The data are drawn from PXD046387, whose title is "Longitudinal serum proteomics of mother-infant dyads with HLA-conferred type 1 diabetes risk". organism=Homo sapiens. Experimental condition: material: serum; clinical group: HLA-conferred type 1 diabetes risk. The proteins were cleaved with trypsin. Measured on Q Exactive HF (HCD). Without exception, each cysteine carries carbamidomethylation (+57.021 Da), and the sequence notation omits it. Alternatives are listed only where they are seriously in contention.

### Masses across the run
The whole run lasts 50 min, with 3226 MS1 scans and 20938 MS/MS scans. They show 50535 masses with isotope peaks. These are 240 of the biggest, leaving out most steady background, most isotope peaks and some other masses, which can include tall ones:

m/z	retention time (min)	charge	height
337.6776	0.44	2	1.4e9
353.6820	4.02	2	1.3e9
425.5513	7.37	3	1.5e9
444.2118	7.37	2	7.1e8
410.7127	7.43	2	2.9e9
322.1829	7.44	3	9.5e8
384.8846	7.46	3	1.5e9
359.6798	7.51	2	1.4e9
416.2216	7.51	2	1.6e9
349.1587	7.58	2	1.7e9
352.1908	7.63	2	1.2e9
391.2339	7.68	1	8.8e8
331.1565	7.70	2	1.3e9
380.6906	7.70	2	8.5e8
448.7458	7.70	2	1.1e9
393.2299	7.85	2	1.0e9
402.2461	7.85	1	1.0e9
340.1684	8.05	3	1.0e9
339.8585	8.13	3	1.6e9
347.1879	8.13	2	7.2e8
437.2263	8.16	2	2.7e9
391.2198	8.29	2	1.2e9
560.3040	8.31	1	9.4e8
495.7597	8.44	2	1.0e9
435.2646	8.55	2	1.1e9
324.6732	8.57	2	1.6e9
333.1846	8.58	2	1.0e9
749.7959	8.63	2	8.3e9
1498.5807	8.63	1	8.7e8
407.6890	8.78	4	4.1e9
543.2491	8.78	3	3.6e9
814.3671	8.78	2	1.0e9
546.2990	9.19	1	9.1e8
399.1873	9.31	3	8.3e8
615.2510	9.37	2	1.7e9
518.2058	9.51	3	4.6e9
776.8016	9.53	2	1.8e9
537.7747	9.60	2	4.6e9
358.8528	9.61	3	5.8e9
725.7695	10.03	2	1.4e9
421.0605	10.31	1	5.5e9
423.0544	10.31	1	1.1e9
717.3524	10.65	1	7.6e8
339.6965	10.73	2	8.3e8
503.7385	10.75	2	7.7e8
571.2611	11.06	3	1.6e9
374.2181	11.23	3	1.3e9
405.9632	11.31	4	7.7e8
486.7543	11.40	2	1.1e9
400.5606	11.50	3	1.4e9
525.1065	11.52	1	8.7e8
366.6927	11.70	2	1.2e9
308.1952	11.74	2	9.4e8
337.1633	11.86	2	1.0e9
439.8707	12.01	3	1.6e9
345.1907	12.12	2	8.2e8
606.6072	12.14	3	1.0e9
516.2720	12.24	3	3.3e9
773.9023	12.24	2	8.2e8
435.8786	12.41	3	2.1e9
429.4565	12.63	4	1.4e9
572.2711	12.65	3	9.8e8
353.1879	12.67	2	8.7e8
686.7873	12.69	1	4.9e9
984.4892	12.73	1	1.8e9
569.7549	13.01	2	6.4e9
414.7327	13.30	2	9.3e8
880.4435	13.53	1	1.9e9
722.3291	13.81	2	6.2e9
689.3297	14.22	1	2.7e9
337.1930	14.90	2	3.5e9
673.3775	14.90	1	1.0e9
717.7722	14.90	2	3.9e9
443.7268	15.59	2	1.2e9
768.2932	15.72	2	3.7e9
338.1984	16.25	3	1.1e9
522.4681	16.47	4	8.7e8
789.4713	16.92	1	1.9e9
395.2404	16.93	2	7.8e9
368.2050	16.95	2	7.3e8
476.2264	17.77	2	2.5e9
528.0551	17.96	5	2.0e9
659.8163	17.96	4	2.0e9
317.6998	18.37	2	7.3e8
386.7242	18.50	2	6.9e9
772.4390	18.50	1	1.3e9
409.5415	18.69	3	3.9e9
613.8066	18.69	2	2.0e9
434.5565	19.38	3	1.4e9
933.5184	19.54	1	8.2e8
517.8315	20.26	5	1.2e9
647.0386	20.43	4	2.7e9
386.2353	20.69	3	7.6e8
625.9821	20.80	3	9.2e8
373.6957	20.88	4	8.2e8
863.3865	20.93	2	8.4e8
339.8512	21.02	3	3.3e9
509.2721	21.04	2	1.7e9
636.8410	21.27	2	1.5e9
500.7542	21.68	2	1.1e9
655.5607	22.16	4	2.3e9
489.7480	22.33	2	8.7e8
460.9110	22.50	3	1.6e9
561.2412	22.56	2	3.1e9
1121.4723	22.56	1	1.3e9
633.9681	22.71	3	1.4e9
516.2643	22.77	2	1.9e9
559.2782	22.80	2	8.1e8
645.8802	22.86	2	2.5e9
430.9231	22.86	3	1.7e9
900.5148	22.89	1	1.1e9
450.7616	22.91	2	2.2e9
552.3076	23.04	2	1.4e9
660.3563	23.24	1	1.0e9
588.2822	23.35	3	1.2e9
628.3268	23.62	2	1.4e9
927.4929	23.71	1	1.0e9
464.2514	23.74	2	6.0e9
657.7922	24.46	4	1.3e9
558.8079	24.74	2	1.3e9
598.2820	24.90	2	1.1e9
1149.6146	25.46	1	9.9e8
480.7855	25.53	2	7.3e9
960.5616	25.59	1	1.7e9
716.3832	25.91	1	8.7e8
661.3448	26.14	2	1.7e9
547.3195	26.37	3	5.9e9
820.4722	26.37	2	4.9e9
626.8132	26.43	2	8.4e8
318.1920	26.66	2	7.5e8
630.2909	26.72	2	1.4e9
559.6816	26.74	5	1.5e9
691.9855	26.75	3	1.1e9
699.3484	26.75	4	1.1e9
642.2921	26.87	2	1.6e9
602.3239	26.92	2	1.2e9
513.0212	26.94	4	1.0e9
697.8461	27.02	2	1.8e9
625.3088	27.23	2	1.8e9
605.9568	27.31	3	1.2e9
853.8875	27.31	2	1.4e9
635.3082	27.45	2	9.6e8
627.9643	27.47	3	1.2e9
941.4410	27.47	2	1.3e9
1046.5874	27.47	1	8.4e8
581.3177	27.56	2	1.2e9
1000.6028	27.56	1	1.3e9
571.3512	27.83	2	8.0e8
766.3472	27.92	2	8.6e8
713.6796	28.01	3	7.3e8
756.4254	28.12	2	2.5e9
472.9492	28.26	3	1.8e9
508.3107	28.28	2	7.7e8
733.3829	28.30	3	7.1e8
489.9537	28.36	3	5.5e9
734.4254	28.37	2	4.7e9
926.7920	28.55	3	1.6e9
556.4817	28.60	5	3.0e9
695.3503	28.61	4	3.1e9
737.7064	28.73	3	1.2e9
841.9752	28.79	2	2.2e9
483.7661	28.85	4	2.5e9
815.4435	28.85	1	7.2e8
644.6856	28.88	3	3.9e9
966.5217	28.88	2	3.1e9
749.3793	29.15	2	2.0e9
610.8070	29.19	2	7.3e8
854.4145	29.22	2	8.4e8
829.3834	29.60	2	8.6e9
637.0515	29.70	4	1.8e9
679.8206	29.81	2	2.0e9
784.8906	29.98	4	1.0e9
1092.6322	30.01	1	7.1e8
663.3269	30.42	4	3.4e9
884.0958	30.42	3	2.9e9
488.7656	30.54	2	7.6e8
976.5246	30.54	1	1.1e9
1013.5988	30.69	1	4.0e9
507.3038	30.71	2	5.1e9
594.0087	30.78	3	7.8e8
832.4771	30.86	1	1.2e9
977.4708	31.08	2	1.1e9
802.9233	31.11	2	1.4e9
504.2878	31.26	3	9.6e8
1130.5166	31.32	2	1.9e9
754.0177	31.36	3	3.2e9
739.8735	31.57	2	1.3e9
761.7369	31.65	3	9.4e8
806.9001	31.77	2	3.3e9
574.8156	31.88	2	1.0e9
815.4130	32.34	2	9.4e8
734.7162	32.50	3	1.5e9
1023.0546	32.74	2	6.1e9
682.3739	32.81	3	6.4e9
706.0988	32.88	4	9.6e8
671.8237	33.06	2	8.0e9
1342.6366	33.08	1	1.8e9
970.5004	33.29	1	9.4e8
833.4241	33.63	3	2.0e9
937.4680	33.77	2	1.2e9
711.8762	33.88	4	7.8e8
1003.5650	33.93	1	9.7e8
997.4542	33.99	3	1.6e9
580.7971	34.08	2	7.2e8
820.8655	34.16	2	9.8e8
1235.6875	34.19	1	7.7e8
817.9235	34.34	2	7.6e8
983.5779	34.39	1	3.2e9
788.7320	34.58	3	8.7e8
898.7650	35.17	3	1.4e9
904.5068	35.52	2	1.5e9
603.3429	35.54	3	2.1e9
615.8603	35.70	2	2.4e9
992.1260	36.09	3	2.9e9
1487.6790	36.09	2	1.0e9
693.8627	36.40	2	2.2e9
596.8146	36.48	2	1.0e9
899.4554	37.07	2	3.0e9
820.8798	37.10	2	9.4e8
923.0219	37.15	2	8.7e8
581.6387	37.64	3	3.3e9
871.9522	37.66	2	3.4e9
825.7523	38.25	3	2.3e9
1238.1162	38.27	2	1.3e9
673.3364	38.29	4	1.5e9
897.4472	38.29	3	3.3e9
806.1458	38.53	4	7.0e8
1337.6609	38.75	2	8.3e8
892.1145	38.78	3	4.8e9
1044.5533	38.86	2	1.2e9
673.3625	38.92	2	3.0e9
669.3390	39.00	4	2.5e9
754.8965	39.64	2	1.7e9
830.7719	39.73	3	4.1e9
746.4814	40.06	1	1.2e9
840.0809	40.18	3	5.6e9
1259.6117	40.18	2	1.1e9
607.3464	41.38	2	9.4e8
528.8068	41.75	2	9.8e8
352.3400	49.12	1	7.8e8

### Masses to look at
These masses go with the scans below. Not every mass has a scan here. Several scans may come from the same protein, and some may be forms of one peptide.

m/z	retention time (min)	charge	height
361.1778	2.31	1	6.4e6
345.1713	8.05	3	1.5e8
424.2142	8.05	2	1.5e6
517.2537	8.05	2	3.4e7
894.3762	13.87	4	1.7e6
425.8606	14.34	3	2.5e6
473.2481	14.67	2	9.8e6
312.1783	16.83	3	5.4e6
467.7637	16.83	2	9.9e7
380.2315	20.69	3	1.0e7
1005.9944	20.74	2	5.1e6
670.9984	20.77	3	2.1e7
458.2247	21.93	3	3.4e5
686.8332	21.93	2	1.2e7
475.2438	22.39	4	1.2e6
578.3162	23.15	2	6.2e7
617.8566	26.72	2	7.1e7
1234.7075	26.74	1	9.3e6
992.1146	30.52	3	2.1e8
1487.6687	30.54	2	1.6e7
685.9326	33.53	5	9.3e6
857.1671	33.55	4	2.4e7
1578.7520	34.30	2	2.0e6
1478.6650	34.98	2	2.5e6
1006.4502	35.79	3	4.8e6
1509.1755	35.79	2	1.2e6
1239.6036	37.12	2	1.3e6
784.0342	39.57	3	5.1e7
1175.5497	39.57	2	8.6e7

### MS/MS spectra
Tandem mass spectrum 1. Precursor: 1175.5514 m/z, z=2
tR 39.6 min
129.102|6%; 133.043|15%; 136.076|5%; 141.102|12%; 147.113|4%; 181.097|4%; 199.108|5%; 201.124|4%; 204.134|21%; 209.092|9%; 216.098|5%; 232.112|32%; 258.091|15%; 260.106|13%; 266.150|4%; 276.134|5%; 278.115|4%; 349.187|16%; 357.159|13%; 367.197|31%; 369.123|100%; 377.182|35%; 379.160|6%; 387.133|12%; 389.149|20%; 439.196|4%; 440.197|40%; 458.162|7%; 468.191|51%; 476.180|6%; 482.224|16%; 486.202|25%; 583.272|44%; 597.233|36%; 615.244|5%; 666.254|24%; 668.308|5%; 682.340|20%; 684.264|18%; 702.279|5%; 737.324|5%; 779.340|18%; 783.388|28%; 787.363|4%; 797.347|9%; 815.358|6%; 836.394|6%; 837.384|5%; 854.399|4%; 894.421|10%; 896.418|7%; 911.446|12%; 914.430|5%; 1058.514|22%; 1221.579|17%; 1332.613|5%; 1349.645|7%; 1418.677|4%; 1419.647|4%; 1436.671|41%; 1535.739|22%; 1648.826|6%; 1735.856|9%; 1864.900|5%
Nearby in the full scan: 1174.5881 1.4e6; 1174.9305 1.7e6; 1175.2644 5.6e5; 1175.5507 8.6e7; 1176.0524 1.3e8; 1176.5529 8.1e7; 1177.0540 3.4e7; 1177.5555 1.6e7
Interpretation: EPCVESLVSQYFQTVTDYGK
Estimated probability: 0.99
Annotation: 129.102: y1-H2O, 133.043: imm(C(cam)), 136.076: imm(Y), 147.113: y1, 199.108: a2, 201.124: internal SL, 204.134: y2, 209.092: b2-H2O, 216.098: internal SQ, 232.112: internal CV-CO, 258.091: internal PC, 260.106: internal CV, 276.134: internal FQ, 349.187: y3-H2O, 357.159: internal PCV, 367.197: y3, 369.123: b3-H2O, 377.182: internal FQT, 379.160: internal SQY, 387.133: b3, 389.149: internal CVE, 439.196: internal QYF, 468.191: b4-H2O, 476.180: internal CVES, 482.224: y4, 486.202: b4, 583.272: y5, 597.233: b5-H2O, 615.244: b5, 682.340: y6, 684.264: b6-H2O, 702.279: b6, 783.388: y7, 787.363: a7, 797.347: b7-H2O, 815.358: b7, 894.421: y8-NH3, 896.418: b8-H2O, 911.446: y8, 914.430: b8, 1058.514: y9, 1221.579: y10, 1332.613: y11-NH3, 1349.645: y11, 1419.647: y12-NH3, 1436.671: y12, 1535.739: y13, 1648.826: y14, 1735.856: y15, 1864.900: y16

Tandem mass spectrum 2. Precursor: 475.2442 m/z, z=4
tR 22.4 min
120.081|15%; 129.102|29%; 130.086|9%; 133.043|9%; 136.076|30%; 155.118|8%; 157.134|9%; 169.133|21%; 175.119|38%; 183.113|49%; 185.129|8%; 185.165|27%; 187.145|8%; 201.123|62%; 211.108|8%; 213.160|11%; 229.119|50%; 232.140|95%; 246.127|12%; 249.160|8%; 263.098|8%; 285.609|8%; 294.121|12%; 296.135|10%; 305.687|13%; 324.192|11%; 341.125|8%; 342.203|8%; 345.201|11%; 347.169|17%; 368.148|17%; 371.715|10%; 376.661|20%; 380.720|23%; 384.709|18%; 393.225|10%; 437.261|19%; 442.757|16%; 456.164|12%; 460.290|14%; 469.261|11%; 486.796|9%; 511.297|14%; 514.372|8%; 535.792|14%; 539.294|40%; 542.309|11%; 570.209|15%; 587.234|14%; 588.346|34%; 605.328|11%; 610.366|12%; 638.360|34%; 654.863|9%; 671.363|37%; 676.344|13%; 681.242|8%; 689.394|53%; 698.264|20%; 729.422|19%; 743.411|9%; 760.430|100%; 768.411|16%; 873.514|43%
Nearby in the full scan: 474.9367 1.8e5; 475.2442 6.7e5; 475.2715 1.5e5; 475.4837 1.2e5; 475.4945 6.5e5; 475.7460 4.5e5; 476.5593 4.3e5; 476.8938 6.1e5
Interpretation: GTHCNQVEVIATLKDGR
Estimated probability: 0.99
Annotation: 133.043: imm(C(cam)), 157.134: internal IA-CO, 175.119: y1, 185.129: internal IA, 185.165: internal VI-CO, 201.123: internal VE-CO, 211.108: internal VE-H2O, 213.160: internal VI, 229.119: internal VE, 232.140: y2, 285.609: b5++, 296.135: b3, 324.192: internal EVI-H2O, 341.125: b6-NH3++, 342.203: internal EVI, 345.201: y6++, 347.169: y3, 371.715: y7-H2O++, 380.720: y7++, 437.261: y8++, 456.164: b4, 486.796: y9++, 542.309: y10-H2O++, 570.209: b5, 588.346: y5, 681.242: b6-NH3, 689.394: y6, 698.264: b6, 743.411: y7-NH3, 760.430: y7, 873.514: y8

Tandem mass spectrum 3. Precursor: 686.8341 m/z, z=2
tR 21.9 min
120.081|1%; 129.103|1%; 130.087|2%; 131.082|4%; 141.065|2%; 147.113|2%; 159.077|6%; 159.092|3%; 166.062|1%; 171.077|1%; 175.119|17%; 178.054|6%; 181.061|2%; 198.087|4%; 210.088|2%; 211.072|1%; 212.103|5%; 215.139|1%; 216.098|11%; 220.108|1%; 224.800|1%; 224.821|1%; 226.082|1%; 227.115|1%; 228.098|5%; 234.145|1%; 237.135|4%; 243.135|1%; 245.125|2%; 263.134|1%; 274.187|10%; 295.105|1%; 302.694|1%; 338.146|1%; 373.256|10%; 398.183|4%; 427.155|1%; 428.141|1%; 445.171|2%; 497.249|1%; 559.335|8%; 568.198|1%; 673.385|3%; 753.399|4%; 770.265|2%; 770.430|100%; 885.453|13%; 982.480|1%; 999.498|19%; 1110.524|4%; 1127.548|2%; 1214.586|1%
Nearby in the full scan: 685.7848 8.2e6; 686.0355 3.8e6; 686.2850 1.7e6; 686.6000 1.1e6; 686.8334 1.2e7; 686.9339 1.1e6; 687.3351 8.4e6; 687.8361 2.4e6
Interpretation: GTSQNDPNWVVR
Estimated probability: 0.99
Annotation: 131.082: a2, 141.065: b2-H2O, 159.077: b2, 159.092: imm(W), 175.119: y1, 198.087: internal SQ-H2O, 212.103: internal PN, 216.098: internal SQ, 228.098: b3-H2O, 274.187: y2, 373.256: y3, 398.183: internal PNW, 445.171: internal SQND, 497.249: internal PNWV, 559.335: y4, 673.385: y5, 753.399: y6-NH3, 770.430: y6, 885.453: y7, 982.480: y8-NH3, 999.498: y8, 1110.524: y9-NH3, 1127.548: y9, 1214.586: y10

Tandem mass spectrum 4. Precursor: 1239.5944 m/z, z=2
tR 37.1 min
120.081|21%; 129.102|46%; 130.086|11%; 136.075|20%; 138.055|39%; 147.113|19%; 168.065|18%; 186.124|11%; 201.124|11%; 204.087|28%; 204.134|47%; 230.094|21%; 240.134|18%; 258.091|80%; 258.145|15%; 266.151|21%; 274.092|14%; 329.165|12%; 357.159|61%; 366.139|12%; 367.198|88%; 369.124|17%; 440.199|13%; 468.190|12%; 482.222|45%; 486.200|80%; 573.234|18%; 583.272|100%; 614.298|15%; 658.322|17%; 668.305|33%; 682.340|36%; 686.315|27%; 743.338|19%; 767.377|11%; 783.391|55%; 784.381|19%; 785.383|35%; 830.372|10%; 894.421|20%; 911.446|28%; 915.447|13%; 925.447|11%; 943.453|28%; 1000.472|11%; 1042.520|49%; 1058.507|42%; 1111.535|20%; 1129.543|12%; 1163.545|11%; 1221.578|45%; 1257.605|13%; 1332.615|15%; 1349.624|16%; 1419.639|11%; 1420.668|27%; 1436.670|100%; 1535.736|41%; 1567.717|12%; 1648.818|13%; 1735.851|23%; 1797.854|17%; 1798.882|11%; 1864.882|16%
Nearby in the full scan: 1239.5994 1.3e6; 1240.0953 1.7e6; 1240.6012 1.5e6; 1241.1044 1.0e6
Relative to scan 1, the neutral mass is about 128.09 Da heavier. Recurring here: scan 1's y9, y10, y11, y12, y13, y14, y15 and y16. Shifted by that mass: scan 1's b4 to 614.298 (b5 here), b5 to 743.338 (b6 here), b6 to 830.372 (b7 here), b7 to 943.453 (b8 here), b8 to 1042.520 (b9 here).
Interpretation: KEPCVESLVSQYFQTVTDYGK
Estimated probability: 0.99
Annotation: 120.081: imm(F), 129.102: y1-H2O, 130.086: y1-NH3, 136.075: imm(Y), 147.113: y1, 186.124: y2-H2O, 201.124: internal SL, 204.134: y2, 230.094: internal PC-CO, 240.134: b2-H2O, 258.091: internal PC, 258.145: b2, 357.159: internal PCV, 367.198: y3, 482.222: y4, 486.200: internal EPCV, 573.234: internal PCVES, 583.272: y5, 614.298: b5, 682.340: y6, 686.315: internal PCVESL, 743.338: b6, 783.391: y7, 784.381: b13++, 830.372: b7, 894.421: y8-NH3, 911.446: y8, 925.447: b8-H2O, 943.453: b8, 1042.520: b9, 1058.507: y9, 1111.535: b10-H2O, 1129.543: b10, 1221.578: y10, 1257.605: b11, 1332.615: y11-NH3, 1349.624: y11, 1419.639: y12-NH3, 1420.668: b12, 1436.670: y12, 1535.736: y13, 1648.818: y14, 1735.851: y15, 1864.882: y16

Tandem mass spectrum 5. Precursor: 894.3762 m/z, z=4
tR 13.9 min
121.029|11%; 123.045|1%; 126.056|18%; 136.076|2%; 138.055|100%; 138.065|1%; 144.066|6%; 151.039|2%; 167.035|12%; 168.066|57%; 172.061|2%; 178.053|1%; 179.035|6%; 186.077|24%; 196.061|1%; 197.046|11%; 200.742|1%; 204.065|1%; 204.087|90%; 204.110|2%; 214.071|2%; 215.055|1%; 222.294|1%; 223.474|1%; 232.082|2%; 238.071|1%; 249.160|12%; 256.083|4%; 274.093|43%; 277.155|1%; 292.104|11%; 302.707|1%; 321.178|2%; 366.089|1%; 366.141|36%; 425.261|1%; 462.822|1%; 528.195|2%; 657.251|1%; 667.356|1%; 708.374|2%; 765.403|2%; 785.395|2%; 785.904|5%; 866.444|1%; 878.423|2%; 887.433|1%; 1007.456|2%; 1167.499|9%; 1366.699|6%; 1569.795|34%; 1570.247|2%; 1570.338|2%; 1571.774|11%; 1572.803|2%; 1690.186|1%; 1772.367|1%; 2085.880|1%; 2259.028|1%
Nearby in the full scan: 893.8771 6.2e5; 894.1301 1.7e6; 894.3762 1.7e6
Interpretation: VVNSTTGPGEHLR with an N-glycan of about 2206 Da, composition not settled, taking the precursor as the M+2 isotope peak
Estimated probability: 0.90
Annotation: 138.055: ox HexNAc fragment, 144.066: ox HexNAc fragment, 168.066: ox HexNAc-2H2O, 186.077: ox HexNAc-H2O, 204.087: ox HexNAc, 274.093: ox NeuAc-H2O, 292.104: ox NeuAc, 366.141: ox HexHexNAc, 425.261: y3, 528.195: ox Hex2HexNAc, 708.374: y6, 765.403: y7, 785.395: Y1++, 866.444: y8, 1366.699: Y0, 1569.795: Y1, 2259.028: Y5

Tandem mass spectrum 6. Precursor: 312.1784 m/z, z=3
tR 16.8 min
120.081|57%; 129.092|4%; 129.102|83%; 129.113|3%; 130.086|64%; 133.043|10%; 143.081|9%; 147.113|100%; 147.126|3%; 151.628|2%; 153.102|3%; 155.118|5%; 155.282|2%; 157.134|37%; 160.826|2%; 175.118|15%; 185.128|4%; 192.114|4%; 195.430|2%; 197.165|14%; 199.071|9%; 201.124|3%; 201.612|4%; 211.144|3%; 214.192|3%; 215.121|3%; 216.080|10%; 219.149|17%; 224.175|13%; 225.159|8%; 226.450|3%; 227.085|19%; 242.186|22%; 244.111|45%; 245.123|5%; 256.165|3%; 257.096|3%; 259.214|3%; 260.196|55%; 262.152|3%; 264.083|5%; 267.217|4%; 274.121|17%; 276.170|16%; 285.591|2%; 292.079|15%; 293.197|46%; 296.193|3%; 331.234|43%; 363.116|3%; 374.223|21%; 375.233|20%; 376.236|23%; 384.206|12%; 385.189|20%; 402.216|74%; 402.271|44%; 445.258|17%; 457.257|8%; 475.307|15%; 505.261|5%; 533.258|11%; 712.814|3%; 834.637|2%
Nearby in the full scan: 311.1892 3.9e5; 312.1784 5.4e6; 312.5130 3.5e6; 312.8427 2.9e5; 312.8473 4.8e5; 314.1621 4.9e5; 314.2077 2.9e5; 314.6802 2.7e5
Interpretation: KLCMAALK
Estimated probability: 0.99
Annotation: 129.102: y1-H2O, 130.086: y1-NH3, 133.043: imm(C(cam)), 143.081: internal AA, 147.113: y1, 157.134: internal AL-CO, 185.128: internal AL, 201.612: b3++, 214.192: a2, 224.175: b2-H2O, 225.159: b2-NH3, 242.186: b2, 256.165: internal AAL, 260.196: y2, 264.083: internal CM-CO, 274.121: internal LC, 292.079: internal CM, 331.234: y3, 363.116: internal CMA, 374.223: a3, 384.206: b3-H2O, 385.189: b3-NH3, 402.216: b3, 402.271: y4, 505.261: a4, 533.258: b4

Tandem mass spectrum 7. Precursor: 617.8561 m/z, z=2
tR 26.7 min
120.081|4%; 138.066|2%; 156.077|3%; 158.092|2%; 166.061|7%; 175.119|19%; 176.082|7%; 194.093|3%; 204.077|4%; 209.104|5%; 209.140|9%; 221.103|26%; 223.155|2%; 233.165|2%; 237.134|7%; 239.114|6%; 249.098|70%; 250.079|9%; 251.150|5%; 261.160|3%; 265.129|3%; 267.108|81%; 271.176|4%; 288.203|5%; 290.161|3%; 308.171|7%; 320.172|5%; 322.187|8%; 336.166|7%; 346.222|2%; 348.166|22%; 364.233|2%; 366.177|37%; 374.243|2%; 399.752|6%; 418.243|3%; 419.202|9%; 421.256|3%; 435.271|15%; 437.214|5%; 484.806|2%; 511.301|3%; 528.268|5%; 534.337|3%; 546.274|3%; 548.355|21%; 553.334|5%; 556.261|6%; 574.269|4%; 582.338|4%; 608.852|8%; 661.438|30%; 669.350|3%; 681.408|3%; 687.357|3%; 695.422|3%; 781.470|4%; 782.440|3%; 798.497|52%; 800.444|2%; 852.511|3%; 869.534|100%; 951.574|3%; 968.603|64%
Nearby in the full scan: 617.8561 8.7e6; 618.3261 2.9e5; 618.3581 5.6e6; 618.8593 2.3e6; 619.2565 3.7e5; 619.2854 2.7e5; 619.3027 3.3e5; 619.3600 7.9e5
Interpretation: EHVAHLLFLR
Estimated probability: 0.99
Annotation: 120.081: imm(F), 158.092: y1-NH3, 175.119: y1, 209.104: internal AH, 209.140: internal HV-CO, 223.155: internal HL-CO, 233.165: internal LF-CO, 237.134: internal HV, 239.114: a2, 249.098: b2-H2O, 251.150: internal HL, 261.160: internal LF, 267.108: b2, 271.176: y2-NH3, 288.203: y2, 308.171: internal HVA, 322.187: internal AHL, 348.166: b3-H2O, 364.233: internal HLL, 366.177: b3, 374.243: internal LLF, 399.752: y6++, 418.243: y3-NH3, 419.202: b4-H2O, 421.256: internal VAHL, 435.271: y3, 437.214: b4, 484.806: y8++, 511.301: internal HLLF, 546.274: a5, 548.355: y4, 553.334: y9++, 556.261: b5-H2O, 574.269: b5, 608.852: prec-H2O++, 661.438: y5, 669.350: b6-H2O, 687.357: b6, 781.470: y6-NH3, 798.497: y6, 800.444: b7, 852.511: y7-NH3, 869.534: y7, 951.574: y8-NH3, 968.603: y8

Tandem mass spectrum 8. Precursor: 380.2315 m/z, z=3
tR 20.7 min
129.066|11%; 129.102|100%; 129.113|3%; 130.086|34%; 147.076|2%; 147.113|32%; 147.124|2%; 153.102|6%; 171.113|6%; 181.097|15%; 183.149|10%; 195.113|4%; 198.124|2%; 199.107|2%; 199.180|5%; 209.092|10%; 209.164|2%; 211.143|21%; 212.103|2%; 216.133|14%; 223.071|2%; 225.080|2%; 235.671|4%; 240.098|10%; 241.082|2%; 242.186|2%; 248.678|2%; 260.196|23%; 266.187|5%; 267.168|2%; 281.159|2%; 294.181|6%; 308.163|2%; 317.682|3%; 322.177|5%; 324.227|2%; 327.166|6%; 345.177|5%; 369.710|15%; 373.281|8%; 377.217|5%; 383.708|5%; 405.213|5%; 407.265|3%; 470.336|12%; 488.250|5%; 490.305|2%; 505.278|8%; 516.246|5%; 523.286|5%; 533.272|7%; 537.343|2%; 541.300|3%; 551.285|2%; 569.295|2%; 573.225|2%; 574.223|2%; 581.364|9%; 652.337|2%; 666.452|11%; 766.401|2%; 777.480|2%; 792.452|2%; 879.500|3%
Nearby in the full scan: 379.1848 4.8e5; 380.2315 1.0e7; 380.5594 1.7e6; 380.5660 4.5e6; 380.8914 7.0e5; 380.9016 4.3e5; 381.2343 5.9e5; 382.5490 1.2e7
Interpretation: SKEQLT(-h2o)PLIK
Estimated probability: 0.90
Annotation: 129.102: y1-H2O, 130.086: y1-NH3, 147.113: y1, 198.124: b2-H2O, 199.107: b2-NH3, 216.133: b2, 235.671: y4++, 242.186: y2-H2O, 260.196: y2, 294.181: internal LT(-h2o)P, 324.227: internal PLI, 327.166: b3-H2O, 345.177: b3, 373.281: y3, 383.708: b7++, 407.265: internal LT(-h2o)PL, 470.336: y4, 569.295: b5-NH3, 652.337: b6-NH3, 666.452: y6, 766.401: b7, 777.480: y7-NH3, 879.500: b8

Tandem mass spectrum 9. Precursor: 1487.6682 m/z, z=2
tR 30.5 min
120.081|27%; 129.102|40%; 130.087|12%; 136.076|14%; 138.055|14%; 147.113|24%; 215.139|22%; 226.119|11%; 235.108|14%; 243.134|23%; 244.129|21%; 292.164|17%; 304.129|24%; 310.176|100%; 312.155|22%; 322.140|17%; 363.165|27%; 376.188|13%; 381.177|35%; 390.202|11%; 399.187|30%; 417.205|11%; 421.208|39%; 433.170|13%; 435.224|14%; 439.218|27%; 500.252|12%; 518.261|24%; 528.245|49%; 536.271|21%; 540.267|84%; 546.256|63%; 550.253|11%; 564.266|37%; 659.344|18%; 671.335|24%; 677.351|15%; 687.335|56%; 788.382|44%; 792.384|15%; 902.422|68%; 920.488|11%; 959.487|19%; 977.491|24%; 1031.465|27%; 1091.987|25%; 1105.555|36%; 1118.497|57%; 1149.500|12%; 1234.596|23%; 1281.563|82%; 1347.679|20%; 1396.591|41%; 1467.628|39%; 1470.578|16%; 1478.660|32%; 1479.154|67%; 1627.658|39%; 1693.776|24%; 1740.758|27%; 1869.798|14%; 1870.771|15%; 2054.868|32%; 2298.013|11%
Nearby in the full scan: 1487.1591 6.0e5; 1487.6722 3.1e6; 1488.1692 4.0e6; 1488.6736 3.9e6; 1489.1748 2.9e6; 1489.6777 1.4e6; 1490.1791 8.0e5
Interpretation: ELSSFIDKGQELCADYSENTFTEYK
Estimated probability: 0.99
Annotation: 120.081: imm(F), 129.102: y1-H2O, 130.087: y1-NH3, 136.076: imm(Y), 147.113: y1, 215.139: a2, 235.108: internal SF, 243.134: b2, 244.129: internal DK, 292.164: y2-H2O, 304.129: internal SSF-H2O, 310.176: y2, 312.155: b3-H2O, 322.140: internal SSF, 363.165: internal NTF, 376.188: internal FID, 399.187: b4-H2O, 421.208: y3-H2O, 435.224: internal LSSF, 439.218: y3, 536.271: a5, 540.267: y4, 546.256: b5-H2O, 564.266: b5, 659.344: b6-H2O, 677.351: b6, 687.335: y5, 788.382: y6, 792.384: b7, 902.422: y7, 959.487: b9-H2O, 977.491: b9, 1031.465: y8, 1091.987: y18++, 1105.555: b10, 1118.497: y9, 1149.500: y19++, 1234.596: b11, 1281.563: y10, 1347.679: b12, 1396.591: y11, 1467.628: y12, 1478.660: prec-H2O++, 1479.154: prec-NH3++, 1627.658: y13, 1693.776: b15, 1740.758: y14, 1869.798: y15, 2054.868: y17

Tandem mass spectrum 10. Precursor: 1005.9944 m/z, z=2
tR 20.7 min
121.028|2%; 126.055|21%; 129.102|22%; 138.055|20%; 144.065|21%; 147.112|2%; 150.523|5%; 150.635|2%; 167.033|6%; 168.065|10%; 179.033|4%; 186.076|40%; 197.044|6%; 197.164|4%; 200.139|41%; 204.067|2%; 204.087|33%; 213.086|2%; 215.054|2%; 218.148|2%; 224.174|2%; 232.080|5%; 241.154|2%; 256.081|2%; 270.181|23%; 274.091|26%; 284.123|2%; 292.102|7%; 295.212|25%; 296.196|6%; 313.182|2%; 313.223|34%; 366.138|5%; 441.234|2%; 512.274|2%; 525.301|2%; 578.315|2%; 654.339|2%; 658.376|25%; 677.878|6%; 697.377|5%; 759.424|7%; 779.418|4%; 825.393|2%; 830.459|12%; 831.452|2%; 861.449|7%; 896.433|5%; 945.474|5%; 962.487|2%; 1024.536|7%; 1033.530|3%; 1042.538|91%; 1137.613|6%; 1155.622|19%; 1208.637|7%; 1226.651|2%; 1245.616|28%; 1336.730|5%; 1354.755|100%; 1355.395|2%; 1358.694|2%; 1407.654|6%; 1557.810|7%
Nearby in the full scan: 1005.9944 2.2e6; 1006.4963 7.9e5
Interpretation: AKLPDATPTELAK with O-linked sugar of composition HexNAc1Hex1NeuAc1 (+656.228 Da) (unlocalised)
Estimated probability: 0.90
Annotation: 129.102: y1-H2O, 138.055: ox HexNAc fragment, 144.065: ox HexNAc fragment, 147.112: y1, 168.065: ox HexNAc-2H2O, 186.076: ox HexNAc-H2O, 200.139: b2, 204.087: ox HexNAc, 213.086: internal PD, 218.148: y2, 274.091: ox NeuAc-H2O, 284.123: internal PDA, 292.102: ox NeuAc, 295.212: b3-H2O, 296.196: b3-NH3, 313.223: b3, 366.138: ox HexHexNAc, 441.234: internal PTEL, 512.274: internal PTELA, 525.301: b5, 578.315: y11++, 658.376: y6, 677.878: Y0++, 759.424: y7, 779.418: Y1++, 830.459: y8, 1024.536: b10, 1042.538: y10, 1137.613: b11, 1155.622: y11, 1354.755: Y0

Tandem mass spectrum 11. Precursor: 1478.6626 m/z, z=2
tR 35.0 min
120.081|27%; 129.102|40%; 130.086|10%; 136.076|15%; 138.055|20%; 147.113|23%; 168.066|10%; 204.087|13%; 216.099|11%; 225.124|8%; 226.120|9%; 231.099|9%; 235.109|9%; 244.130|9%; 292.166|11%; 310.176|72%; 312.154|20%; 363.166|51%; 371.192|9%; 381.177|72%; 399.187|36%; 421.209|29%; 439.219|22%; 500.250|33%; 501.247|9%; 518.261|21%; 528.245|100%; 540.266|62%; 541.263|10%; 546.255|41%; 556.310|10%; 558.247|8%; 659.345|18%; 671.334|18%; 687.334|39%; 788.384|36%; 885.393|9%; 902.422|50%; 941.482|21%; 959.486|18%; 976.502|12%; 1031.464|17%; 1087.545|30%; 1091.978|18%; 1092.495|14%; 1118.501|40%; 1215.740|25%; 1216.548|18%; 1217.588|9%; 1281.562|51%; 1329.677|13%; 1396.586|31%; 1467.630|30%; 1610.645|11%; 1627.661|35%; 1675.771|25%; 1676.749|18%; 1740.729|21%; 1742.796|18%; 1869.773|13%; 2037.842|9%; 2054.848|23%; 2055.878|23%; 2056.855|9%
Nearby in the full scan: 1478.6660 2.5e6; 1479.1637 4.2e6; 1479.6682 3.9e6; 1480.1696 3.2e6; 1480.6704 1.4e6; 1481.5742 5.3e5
Compared with scan 9, the neutral mass is about 18.01 Da lighter. Shared peaks include scan 9's y10, y11, y12, y13, y14, y15, y17 and y18++. Shifted by that mass: scan 9's b2 to 225.124, b5 to 546.255, b6 to 659.345, b9 to 959.486, b10 to 1087.545.
Interpretation: (pyro)-ELSSFIDKGQELCADYSENTFTEYK
Estimated probability: 0.75
Could also be: other, probability 0.25
Annotation: 120.081: imm(F), 129.102: y1-H2O, 130.086: y1-NH3, 136.076: imm(Y), 147.113: y1, 216.099: internal NT, 225.124: b2, 231.099: internal TE, 235.109: internal SF, 244.130: internal DK, 292.166: y2-H2O, 310.176: y2, 312.154: b3, 363.166: internal NTF, 371.192: a4, 381.177: b4-H2O, 399.187: b4, 421.209: y3-H2O, 439.219: y3, 518.261: a5, 528.245: b5-H2O, 540.266: y4, 546.255: b5, 659.345: b6, 687.334: y5, 788.384: y6, 885.393: y7-NH3, 902.422: y7, 941.482: b9-H2O, 959.486: b9, 1031.464: y8, 1087.545: b10, 1091.978: y18++, 1118.501: y9, 1281.562: y10, 1329.677: b12, 1396.586: y11, 1467.630: y12, 1610.645: y13-NH3, 1627.661: y13, 1675.771: b15, 1740.729: y14, 1869.773: y15, 2037.842: b18-NH3, 2054.848: y17

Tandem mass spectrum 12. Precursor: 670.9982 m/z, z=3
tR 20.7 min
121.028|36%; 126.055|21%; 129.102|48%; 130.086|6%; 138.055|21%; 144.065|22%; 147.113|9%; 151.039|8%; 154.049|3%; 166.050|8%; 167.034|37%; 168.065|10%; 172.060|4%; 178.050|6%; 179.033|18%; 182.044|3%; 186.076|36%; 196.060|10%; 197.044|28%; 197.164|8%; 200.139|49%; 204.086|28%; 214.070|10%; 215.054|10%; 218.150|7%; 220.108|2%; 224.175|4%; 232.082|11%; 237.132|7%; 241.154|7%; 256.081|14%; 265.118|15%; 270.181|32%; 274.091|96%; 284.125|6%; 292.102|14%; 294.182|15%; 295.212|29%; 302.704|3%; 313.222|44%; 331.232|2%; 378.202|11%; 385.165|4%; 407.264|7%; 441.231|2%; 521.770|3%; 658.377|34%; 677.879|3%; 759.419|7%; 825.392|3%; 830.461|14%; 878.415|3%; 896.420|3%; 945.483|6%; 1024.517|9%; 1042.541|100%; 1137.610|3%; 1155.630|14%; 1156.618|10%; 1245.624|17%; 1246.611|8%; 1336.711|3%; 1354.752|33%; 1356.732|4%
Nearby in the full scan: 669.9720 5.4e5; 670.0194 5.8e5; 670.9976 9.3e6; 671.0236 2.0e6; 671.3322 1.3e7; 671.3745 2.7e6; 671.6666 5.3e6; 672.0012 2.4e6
Interpretation: AKLPDATPTELAK and O-linked sugar of composition HexNAc1Hex1NeuAc1 (+656.228 Da), position not fixed by the fragments
Estimated probability: 0.90
Annotation: 129.102: y1-H2O, 130.086: y1-NH3, 138.055: ox HexNAc fragment, 144.065: ox HexNAc fragment, 147.113: y1, 168.065: ox HexNAc-2H2O, 186.076: ox HexNAc-H2O, 200.139: b2, 204.086: ox HexNAc, 218.150: y2, 274.091: ox NeuAc-H2O, 284.125: internal PDA, 292.102: ox NeuAc, 295.212: b3-H2O, 313.222: b3, 331.232: y3, 441.231: internal PTEL, 521.770: y10++, 658.377: y6, 677.879: Y0++, 759.419: y7, 830.461: y8, 945.483: y9, 1024.517: b10, 1042.541: y10, 1137.610: b11, 1155.630: y11, 1354.752: Y0

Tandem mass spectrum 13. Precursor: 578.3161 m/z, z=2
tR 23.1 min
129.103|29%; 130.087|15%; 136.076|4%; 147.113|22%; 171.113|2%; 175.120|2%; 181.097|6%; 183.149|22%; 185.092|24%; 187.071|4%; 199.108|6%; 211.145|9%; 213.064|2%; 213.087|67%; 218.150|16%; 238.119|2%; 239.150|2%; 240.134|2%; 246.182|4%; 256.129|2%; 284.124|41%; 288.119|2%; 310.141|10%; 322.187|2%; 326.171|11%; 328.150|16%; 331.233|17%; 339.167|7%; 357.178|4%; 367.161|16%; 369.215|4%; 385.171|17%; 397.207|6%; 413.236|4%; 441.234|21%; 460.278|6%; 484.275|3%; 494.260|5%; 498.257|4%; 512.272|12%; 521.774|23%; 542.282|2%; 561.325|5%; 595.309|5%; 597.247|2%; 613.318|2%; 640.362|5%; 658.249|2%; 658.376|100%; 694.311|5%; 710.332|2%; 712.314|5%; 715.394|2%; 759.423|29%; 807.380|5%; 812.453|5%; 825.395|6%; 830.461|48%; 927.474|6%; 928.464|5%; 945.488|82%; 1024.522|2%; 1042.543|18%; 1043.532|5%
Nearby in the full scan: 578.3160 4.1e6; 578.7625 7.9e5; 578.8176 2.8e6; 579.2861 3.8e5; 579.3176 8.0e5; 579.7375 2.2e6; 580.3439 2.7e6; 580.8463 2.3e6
Interpretation: LPDATPTELAK
Estimated probability: 0.99
Annotation: 129.103: y1-H2O, 130.087: y1-NH3, 147.113: y1, 171.113: internal TP-CO, 181.097: internal TP-H2O, 183.149: a2, 185.092: internal PD-CO, 187.071: internal DA, 199.108: internal TP, 211.145: b2, 213.087: internal PD, 218.150: y2, 284.124: internal PDA, 288.119: internal DAT, 310.141: internal PTE-H2O, 326.171: b3, 328.150: internal PTE, 331.233: y3, 369.215: a4, 385.171: internal PDAT, 397.207: b4, 441.234: internal PTEL, 460.278: y4, 498.257: b5, 512.272: internal PTELA, 521.774: y10++, 561.325: y5, 595.309: b6, 640.362: y6-H2O, 658.376: y6, 759.423: y7, 807.380: b8-H2O, 812.453: y8-H2O, 825.395: b8, 830.461: y8, 927.474: y9-H2O, 928.464: y9-NH3, 945.488: y9, 1024.522: y10-H2O, 1042.543: y10

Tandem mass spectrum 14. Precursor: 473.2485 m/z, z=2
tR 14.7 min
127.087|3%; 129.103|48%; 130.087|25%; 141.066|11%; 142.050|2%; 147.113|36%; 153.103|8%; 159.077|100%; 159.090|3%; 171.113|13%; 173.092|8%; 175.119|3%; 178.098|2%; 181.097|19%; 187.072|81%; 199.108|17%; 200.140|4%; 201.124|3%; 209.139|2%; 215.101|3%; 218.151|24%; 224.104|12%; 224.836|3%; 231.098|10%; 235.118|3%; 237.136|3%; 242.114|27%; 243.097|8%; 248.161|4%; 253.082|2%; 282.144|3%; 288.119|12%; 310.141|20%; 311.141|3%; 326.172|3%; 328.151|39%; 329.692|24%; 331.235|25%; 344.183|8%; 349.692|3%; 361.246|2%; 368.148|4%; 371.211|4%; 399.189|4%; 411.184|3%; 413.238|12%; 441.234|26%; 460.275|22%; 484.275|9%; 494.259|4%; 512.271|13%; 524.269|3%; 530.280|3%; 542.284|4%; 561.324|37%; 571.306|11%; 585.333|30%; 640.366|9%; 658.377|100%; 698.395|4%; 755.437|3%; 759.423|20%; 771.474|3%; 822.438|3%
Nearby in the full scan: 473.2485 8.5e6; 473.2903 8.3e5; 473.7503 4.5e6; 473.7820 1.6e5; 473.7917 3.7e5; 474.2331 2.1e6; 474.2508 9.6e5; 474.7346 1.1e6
Against scan 13, this peptide measures about 210.14 Da lighter. Shared peaks include scan 13's y1, y2, y3, y4, y5, y6 and y7. Moved by the same mass: scan 13's b4 to 187.072 (b2 here), b5 to 288.119 (b3 here).
Interpretation: DATPTELAK
Estimated probability: 0.99
Annotation: 129.103: y1-H2O, 130.087: y1-NH3, 147.113: y1, 159.077: a2, 171.113: internal TP-CO, 173.092: internal AT, 181.097: internal TP-H2O, 187.072: b2, 199.108: internal TP, 200.140: y2-H2O, 201.124: y2-NH3, 218.151: y2, 231.098: internal TE, 288.119: b3, 310.141: internal PTE-H2O, 326.172: internal TEL-H2O, 328.151: internal PTE, 329.692: y6++, 331.235: y3, 344.183: internal TEL, 371.211: y7-H2O++, 441.234: internal PTEL, 460.275: y4, 512.271: internal PTELA, 561.324: y5, 640.366: y6-H2O, 658.377: y6, 759.423: y7

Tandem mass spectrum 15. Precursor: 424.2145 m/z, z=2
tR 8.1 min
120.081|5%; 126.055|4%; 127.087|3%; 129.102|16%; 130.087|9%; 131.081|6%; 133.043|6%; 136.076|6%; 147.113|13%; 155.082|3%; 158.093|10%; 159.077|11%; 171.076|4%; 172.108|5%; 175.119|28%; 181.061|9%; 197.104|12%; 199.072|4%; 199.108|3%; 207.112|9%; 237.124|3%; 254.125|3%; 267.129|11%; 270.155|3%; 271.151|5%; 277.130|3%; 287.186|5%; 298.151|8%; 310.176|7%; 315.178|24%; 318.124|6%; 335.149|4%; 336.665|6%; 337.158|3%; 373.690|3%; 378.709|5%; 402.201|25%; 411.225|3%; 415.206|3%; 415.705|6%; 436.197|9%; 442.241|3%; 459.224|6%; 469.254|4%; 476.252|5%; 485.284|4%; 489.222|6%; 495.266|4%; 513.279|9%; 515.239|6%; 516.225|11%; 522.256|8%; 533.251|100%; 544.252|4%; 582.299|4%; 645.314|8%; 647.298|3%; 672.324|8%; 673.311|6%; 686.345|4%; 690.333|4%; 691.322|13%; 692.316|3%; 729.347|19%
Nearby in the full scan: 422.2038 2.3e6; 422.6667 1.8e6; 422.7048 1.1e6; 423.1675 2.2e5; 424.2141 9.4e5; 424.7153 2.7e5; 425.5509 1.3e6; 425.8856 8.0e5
Interpretation: TGRPTCR
Estimated probability: 0.99
Annotation: 131.081: a2, 133.043: imm(C(cam)), 158.093: y1-NH3, 159.077: b2, 175.119: y1, 199.108: internal PT, 267.129: y4++, 287.186: a3, 298.151: b3-NH3, 315.178: b3, 318.124: y2-NH3, 335.149: y2, 336.665: y5-NH3++, 337.158: b6++, 373.690: y6++, 415.206: prec-H2O++, 415.705: prec-NH3++, 436.197: y3, 485.284: a5, 495.266: b5-H2O, 513.279: b5, 515.239: y4-H2O, 516.225: y4-NH3, 533.251: y4, 645.314: a6, 672.324: y5-NH3, 673.311: b6, 729.347: y6-NH3

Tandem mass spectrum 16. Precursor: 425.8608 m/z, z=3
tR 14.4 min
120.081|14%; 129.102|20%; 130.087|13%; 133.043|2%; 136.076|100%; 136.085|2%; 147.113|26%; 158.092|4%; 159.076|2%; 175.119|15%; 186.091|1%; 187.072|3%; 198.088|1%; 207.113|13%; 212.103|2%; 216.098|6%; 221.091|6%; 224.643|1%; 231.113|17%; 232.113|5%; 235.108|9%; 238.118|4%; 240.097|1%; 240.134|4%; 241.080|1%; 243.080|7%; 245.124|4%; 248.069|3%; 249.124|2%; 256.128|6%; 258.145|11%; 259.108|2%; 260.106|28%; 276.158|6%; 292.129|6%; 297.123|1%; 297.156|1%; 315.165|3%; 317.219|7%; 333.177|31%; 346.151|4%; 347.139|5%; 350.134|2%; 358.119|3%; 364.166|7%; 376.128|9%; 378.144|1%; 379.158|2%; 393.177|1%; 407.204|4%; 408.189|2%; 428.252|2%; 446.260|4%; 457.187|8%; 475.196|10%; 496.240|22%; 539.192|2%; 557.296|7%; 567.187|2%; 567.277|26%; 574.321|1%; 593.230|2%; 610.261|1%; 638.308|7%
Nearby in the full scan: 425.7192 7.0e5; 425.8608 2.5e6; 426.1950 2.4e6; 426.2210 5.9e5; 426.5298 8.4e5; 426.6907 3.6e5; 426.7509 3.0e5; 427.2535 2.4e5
Interpretation: VCSQYAAYGEK
Estimated probability: 0.99
Annotation: 129.102: y1-H2O, 130.087: y1-NH3, 133.043: imm(C(cam)), 136.076: imm(Y), 147.113: y1, 159.076: internal GE-CO, 187.072: internal GE, 198.088: internal SQ-H2O, 207.113: internal YA-CO, 216.098: internal SQ, 221.091: internal YG, 232.113: a2, 235.108: internal YA, 248.069: internal CS, 258.145: y2-H2O, 260.106: b2, 276.158: y2, 292.129: internal QY, 315.165: y3-H2O, 333.177: y3, 347.139: b3, 350.134: internal YGE, 358.119: internal CSQ-H2O, 376.128: internal CSQ, 457.187: b4-H2O, 475.196: b4, 496.240: y4, 539.192: internal CSQY, 567.277: y5, 638.308: y6

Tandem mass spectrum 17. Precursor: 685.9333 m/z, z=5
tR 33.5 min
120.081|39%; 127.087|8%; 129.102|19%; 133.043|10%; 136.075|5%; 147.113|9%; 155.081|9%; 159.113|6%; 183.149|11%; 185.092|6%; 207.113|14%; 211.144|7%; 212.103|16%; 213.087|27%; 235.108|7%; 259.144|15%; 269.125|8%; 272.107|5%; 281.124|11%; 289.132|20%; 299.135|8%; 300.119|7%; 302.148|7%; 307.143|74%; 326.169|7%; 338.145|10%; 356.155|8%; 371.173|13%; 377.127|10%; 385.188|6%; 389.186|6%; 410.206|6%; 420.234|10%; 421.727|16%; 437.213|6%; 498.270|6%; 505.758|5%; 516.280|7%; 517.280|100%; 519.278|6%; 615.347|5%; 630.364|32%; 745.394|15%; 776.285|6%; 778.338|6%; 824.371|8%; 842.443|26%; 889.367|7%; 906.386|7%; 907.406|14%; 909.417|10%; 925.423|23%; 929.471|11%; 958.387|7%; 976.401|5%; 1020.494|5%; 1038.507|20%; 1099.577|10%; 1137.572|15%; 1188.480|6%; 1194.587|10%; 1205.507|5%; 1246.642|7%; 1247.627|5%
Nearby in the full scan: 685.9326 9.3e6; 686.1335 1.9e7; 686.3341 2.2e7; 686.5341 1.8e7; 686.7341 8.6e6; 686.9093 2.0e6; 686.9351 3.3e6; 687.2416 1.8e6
Interpretation: FSCKPGFTIVGPNSVQCYHFGLSPDLPICK
Estimated probability: 0.99
Annotation: 120.081: imm(F), 127.087: internal PG-CO, 129.102: y1-H2O, 133.043: imm(C(cam)), 136.075: imm(Y), 147.113: y1, 155.081: internal PG, 183.149: internal LP-CO, 185.092: internal SP, 207.113: a2, 211.144: internal LP, 212.103: internal PN, 213.087: internal PD, 235.108: b2, 259.144: y4++, 269.125: internal GPN, 281.124: internal PNS-H2O, 289.132: y2-H2O, 299.135: internal PNS, 300.119: internal SPD, 302.148: internal PGF, 307.143: y2, 326.169: internal PDL, 356.155: internal GPNS, 371.173: internal PIC, 377.127: b3-H2O, 420.234: y3, 421.727: y7++, 516.280: internal PGFTI, 517.280: y4, 615.347: internal PGFTIV, 630.364: y5, 745.394: y6, 824.371: b7, 842.443: y7, 907.406: b8-H2O, 909.417: y15-NH3++, 925.423: b8, 929.471: y8, 1020.494: b9-H2O, 1038.507: b9, 1099.577: y10, 1137.572: b10, 1194.587: b11, 1246.642: y11

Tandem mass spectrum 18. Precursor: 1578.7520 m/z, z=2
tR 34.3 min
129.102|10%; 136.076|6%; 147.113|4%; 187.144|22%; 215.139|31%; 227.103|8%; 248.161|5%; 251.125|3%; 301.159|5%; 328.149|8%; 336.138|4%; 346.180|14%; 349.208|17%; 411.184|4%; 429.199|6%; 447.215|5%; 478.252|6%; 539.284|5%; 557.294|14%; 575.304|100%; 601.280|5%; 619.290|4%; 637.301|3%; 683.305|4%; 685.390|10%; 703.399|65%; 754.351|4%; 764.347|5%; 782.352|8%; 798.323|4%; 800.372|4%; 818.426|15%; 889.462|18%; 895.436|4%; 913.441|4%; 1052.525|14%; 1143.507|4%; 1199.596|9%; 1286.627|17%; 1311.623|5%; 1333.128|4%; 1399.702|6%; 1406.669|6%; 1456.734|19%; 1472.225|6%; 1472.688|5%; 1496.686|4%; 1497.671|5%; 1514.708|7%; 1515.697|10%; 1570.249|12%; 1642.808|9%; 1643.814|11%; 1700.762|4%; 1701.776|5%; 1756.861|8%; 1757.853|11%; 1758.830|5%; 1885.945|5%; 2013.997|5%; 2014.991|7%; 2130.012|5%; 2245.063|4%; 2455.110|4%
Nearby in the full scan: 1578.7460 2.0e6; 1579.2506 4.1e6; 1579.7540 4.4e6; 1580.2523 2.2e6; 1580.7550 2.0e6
Interpretation: TLMFGSYLDDEKNWGLSFYADKPETTK
Estimated probability: 0.99
Annotation: 129.102: y1-H2O, 136.076: imm(Y), 147.113: y1, 187.144: a2, 215.139: b2, 227.103: internal PE, 248.161: y2, 328.149: internal PET, 336.138: internal MFG, 346.180: b3, 349.208: y3, 429.199: internal PETT, 478.252: y4, 557.294: y5-H2O, 575.304: y5, 619.290: b6-H2O, 637.301: b6, 685.390: y6-H2O, 703.399: y6, 782.352: b7-H2O, 800.372: b7, 818.426: y7, 889.462: y8, 895.436: b8-H2O, 913.441: b8, 1052.525: y9, 1143.507: b10, 1199.596: y10, 1286.627: y11, 1399.702: y12, 1456.734: y13, 1496.686: b13-H2O, 1497.671: b13-NH3, 1570.249: prec-NH3++, 1642.808: y14, 1643.814: y14 isotope, 1700.762: b14, 1701.776: b14 isotope, 1756.861: y15, 1757.853: y15 isotope, 2013.997: y17, 2014.991: y17 isotope

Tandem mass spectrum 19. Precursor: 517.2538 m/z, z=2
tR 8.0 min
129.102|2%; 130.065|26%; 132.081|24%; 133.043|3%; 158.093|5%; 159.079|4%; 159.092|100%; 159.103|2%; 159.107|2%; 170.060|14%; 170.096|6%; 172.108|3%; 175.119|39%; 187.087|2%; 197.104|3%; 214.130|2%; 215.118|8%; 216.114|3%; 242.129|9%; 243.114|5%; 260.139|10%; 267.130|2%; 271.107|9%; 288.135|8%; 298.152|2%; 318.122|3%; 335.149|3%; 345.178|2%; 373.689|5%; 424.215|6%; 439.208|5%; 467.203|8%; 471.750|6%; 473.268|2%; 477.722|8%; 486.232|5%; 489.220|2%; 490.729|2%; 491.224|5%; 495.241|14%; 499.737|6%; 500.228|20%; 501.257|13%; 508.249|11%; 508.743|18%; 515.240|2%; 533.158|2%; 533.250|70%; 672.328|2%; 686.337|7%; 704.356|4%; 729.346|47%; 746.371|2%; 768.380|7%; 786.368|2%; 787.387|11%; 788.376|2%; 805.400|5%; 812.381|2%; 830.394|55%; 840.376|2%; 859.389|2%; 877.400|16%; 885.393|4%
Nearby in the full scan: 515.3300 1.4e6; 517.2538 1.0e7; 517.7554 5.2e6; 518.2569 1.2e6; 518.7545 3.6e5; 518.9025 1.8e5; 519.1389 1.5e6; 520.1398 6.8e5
Compared with scan 15, this peptide measures about 186.08 Da heavier. The two peak together, so the shorter may have broken off the longer in the ion source. Recurring here: that scan's y1, y2, y4, y4++ and y6++. Moved by the same mass: scan 15's b3 to 501.257 (b4 here), b6 to 859.389 (b7 here).
Interpretation: WTGRPTCR
Estimated probability: 0.99
Annotation: 133.043: imm(C(cam)), 158.093: y1-NH3, 159.092: imm(W), 175.119: y1, 214.130: internal GR, 242.129: b4-H2O++, 260.139: a2, 267.130: y4++, 288.135: b2, 318.122: y2-NH3, 335.149: y2, 345.178: y5++, 373.689: y6++, 424.215: y7++, 501.257: b4, 508.249: prec-H2O++, 508.743: prec-NH3++, 515.240: y4-H2O, 533.250: y4, 672.328: y5-NH3, 729.346: y6-NH3, 746.371: y6, 830.394: y7-NH3, 859.389: b7

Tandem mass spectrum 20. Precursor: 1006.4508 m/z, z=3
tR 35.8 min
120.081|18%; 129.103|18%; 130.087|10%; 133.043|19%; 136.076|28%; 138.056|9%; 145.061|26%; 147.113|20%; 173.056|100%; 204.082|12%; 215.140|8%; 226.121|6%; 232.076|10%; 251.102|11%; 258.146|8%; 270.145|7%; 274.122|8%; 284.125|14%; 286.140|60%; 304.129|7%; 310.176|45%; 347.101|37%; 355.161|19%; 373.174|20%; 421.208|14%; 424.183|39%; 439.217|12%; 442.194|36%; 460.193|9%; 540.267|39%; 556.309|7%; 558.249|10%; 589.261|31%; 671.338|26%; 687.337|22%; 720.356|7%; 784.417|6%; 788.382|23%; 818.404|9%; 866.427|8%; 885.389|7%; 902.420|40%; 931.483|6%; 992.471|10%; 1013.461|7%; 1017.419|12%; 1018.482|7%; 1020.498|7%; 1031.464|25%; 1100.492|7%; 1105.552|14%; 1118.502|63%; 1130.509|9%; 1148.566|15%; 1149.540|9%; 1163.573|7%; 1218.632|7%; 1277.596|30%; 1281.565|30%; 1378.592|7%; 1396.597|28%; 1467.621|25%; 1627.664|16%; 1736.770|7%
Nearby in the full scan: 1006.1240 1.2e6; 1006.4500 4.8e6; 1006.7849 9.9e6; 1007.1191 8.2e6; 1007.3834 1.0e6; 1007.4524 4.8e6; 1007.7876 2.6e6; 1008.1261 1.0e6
Compared with scan 9, the neutral mass is about 43.01 Da heavier. Recurring here: scan 9's y6, y7, y8, y9, y10, y11, y12 and y13. Shifted by that mass: that scan's b2 to 286.140, b6 to 720.356, b9 to 1020.498, b10 to 1148.566, b11 to 1277.596.
Interpretation: (carb)-ELSSFIDKGQELCADYSENTFTEYK
Estimated probability: 0.90
Annotation: 120.081: imm(F), 129.103: y1-H2O, 130.087: y1-NH3, 133.043: imm(C(cam)), 136.076: imm(Y), 145.061: a1, 147.113: y1, 173.056: b1, 204.082: internal CA-CO, 232.076: internal CA, 251.102: internal YS, 258.146: a2, 274.122: internal LC, 286.140: b2, 310.176: y2, 347.101: internal CAD, 355.161: b3-H2O, 373.174: b3, 421.208: y3-H2O, 439.217: y3, 442.194: b4-H2O, 540.267: y4, 589.261: b5-H2O, 687.337: y5, 720.356: b6, 788.382: y6, 885.389: y7-NH3, 902.420: y7, 1013.461: y8-H2O, 1020.498: b9, 1031.464: y8, 1100.492: y9-H2O, 1118.502: y9, 1148.566: b10, 1277.596: b11, 1281.565: y10, 1378.592: y11-H2O, 1396.597: y11, 1467.621: y12, 1627.664: y13, 1736.770: b15

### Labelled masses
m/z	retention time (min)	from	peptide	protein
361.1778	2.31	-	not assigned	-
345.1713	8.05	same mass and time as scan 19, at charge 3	WTGRPTCR	CFH
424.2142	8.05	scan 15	TGRPTCR	CFH
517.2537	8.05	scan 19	WTGRPTCR	CFH
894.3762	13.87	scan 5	VVNSTTGPGEHLR, glycosylated (about 2206 Da of glycan, composition uncertain), taking the precursor as the M+2 isotope peak	THBS1
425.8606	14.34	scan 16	VCSQYAAYGEK	GC
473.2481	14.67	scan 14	DATPTELAK	GC
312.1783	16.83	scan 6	KLCMAALK	GC
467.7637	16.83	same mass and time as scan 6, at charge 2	KLCMAALK	GC
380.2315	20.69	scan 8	SKEQLT(-h2o)PLIK	APOA2
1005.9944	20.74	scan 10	AKLPDATPTELAK and O-linked sugar of composition HexNAc1Hex1NeuAc1 (+656.228 Da), position not fixed by the fragments	GC
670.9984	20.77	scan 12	AKLPDATPTELAK, carrying O-linked sugar of composition HexNAc1Hex1NeuAc1 (+656.228 Da) at an undetermined site	GC
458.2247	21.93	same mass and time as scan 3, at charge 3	GTSQNDPNWVVR	THBS1
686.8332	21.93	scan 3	GTSQNDPNWVVR	THBS1
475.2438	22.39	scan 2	GTHCNQVEVIATLKDGR	PPBP
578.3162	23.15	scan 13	LPDATPTELAK	GC
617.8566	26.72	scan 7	EHVAHLLFLR	ORM2
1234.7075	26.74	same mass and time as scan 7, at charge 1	EHVAHLLFLR	ORM2
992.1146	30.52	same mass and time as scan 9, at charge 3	ELSSFIDKGQELCADYSENTFTEYK	GC
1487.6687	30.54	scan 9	ELSSFIDKGQELCADYSENTFTEYK	GC
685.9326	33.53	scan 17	FSCKPGFTIVGPNSVQCYHFGLSPDLPICK	CFH
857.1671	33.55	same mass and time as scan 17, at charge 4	FSCKPGFTIVGPNSVQCYHFGLSPDLPICK	CFH
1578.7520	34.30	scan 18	TLMFGSYLDDEKNWGLSFYADKPETTK	ORM2
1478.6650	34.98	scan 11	(pyro)-ELSSFIDKGQELCADYSENTFTEYK (uncertain)	GC, if the peptide is right
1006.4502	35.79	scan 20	(carb)-ELSSFIDKGQELCADYSENTFTEYK	GC
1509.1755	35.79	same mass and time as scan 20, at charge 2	(carb)-ELSSFIDKGQELCADYSENTFTEYK	GC
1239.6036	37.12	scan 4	KEPCVESLVSQYFQTVTDYGK	APOA2
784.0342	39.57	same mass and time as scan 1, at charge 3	EPCVESLVSQYFQTVTDYGK	APOA2
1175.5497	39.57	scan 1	EPCVESLVSQYFQTVTDYGK	APOA2

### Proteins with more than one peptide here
- Scans 1, 4 and 8: 3 peptides of Apolipoprotein A-II (APOA2, P02652). These scans cover residues 26-46 and 68-77 of its 100 residues.
- Scans 3 and 5: 2 peptides of Thrombospondin-1 (THBS1, P07996). These scans cover residues 969-980 and 1065-1077 of its 1170 residues.
- Scans 6, 9, 10, 12, 13, 14, 16 and 20: 6 peptides of Vitamin D-binding protein (GC, P02774). These scans cover residues 120-127, 219-229, 395-419 and 428-440 of its 474 residues. Scan 11 may belong here too.
- Scans 7 and 18: 2 peptides of Alpha-1-acid glycoprotein 2 (ORM2, P19652). These scans cover residues 114-123 and 127-153 of its 201 residues.
- Scans 15, 17 and 19: 3 peptides of Complement factor H (CFH, P08603). These scans cover residues 595-624 and 1037-1044 of its 1231 residues.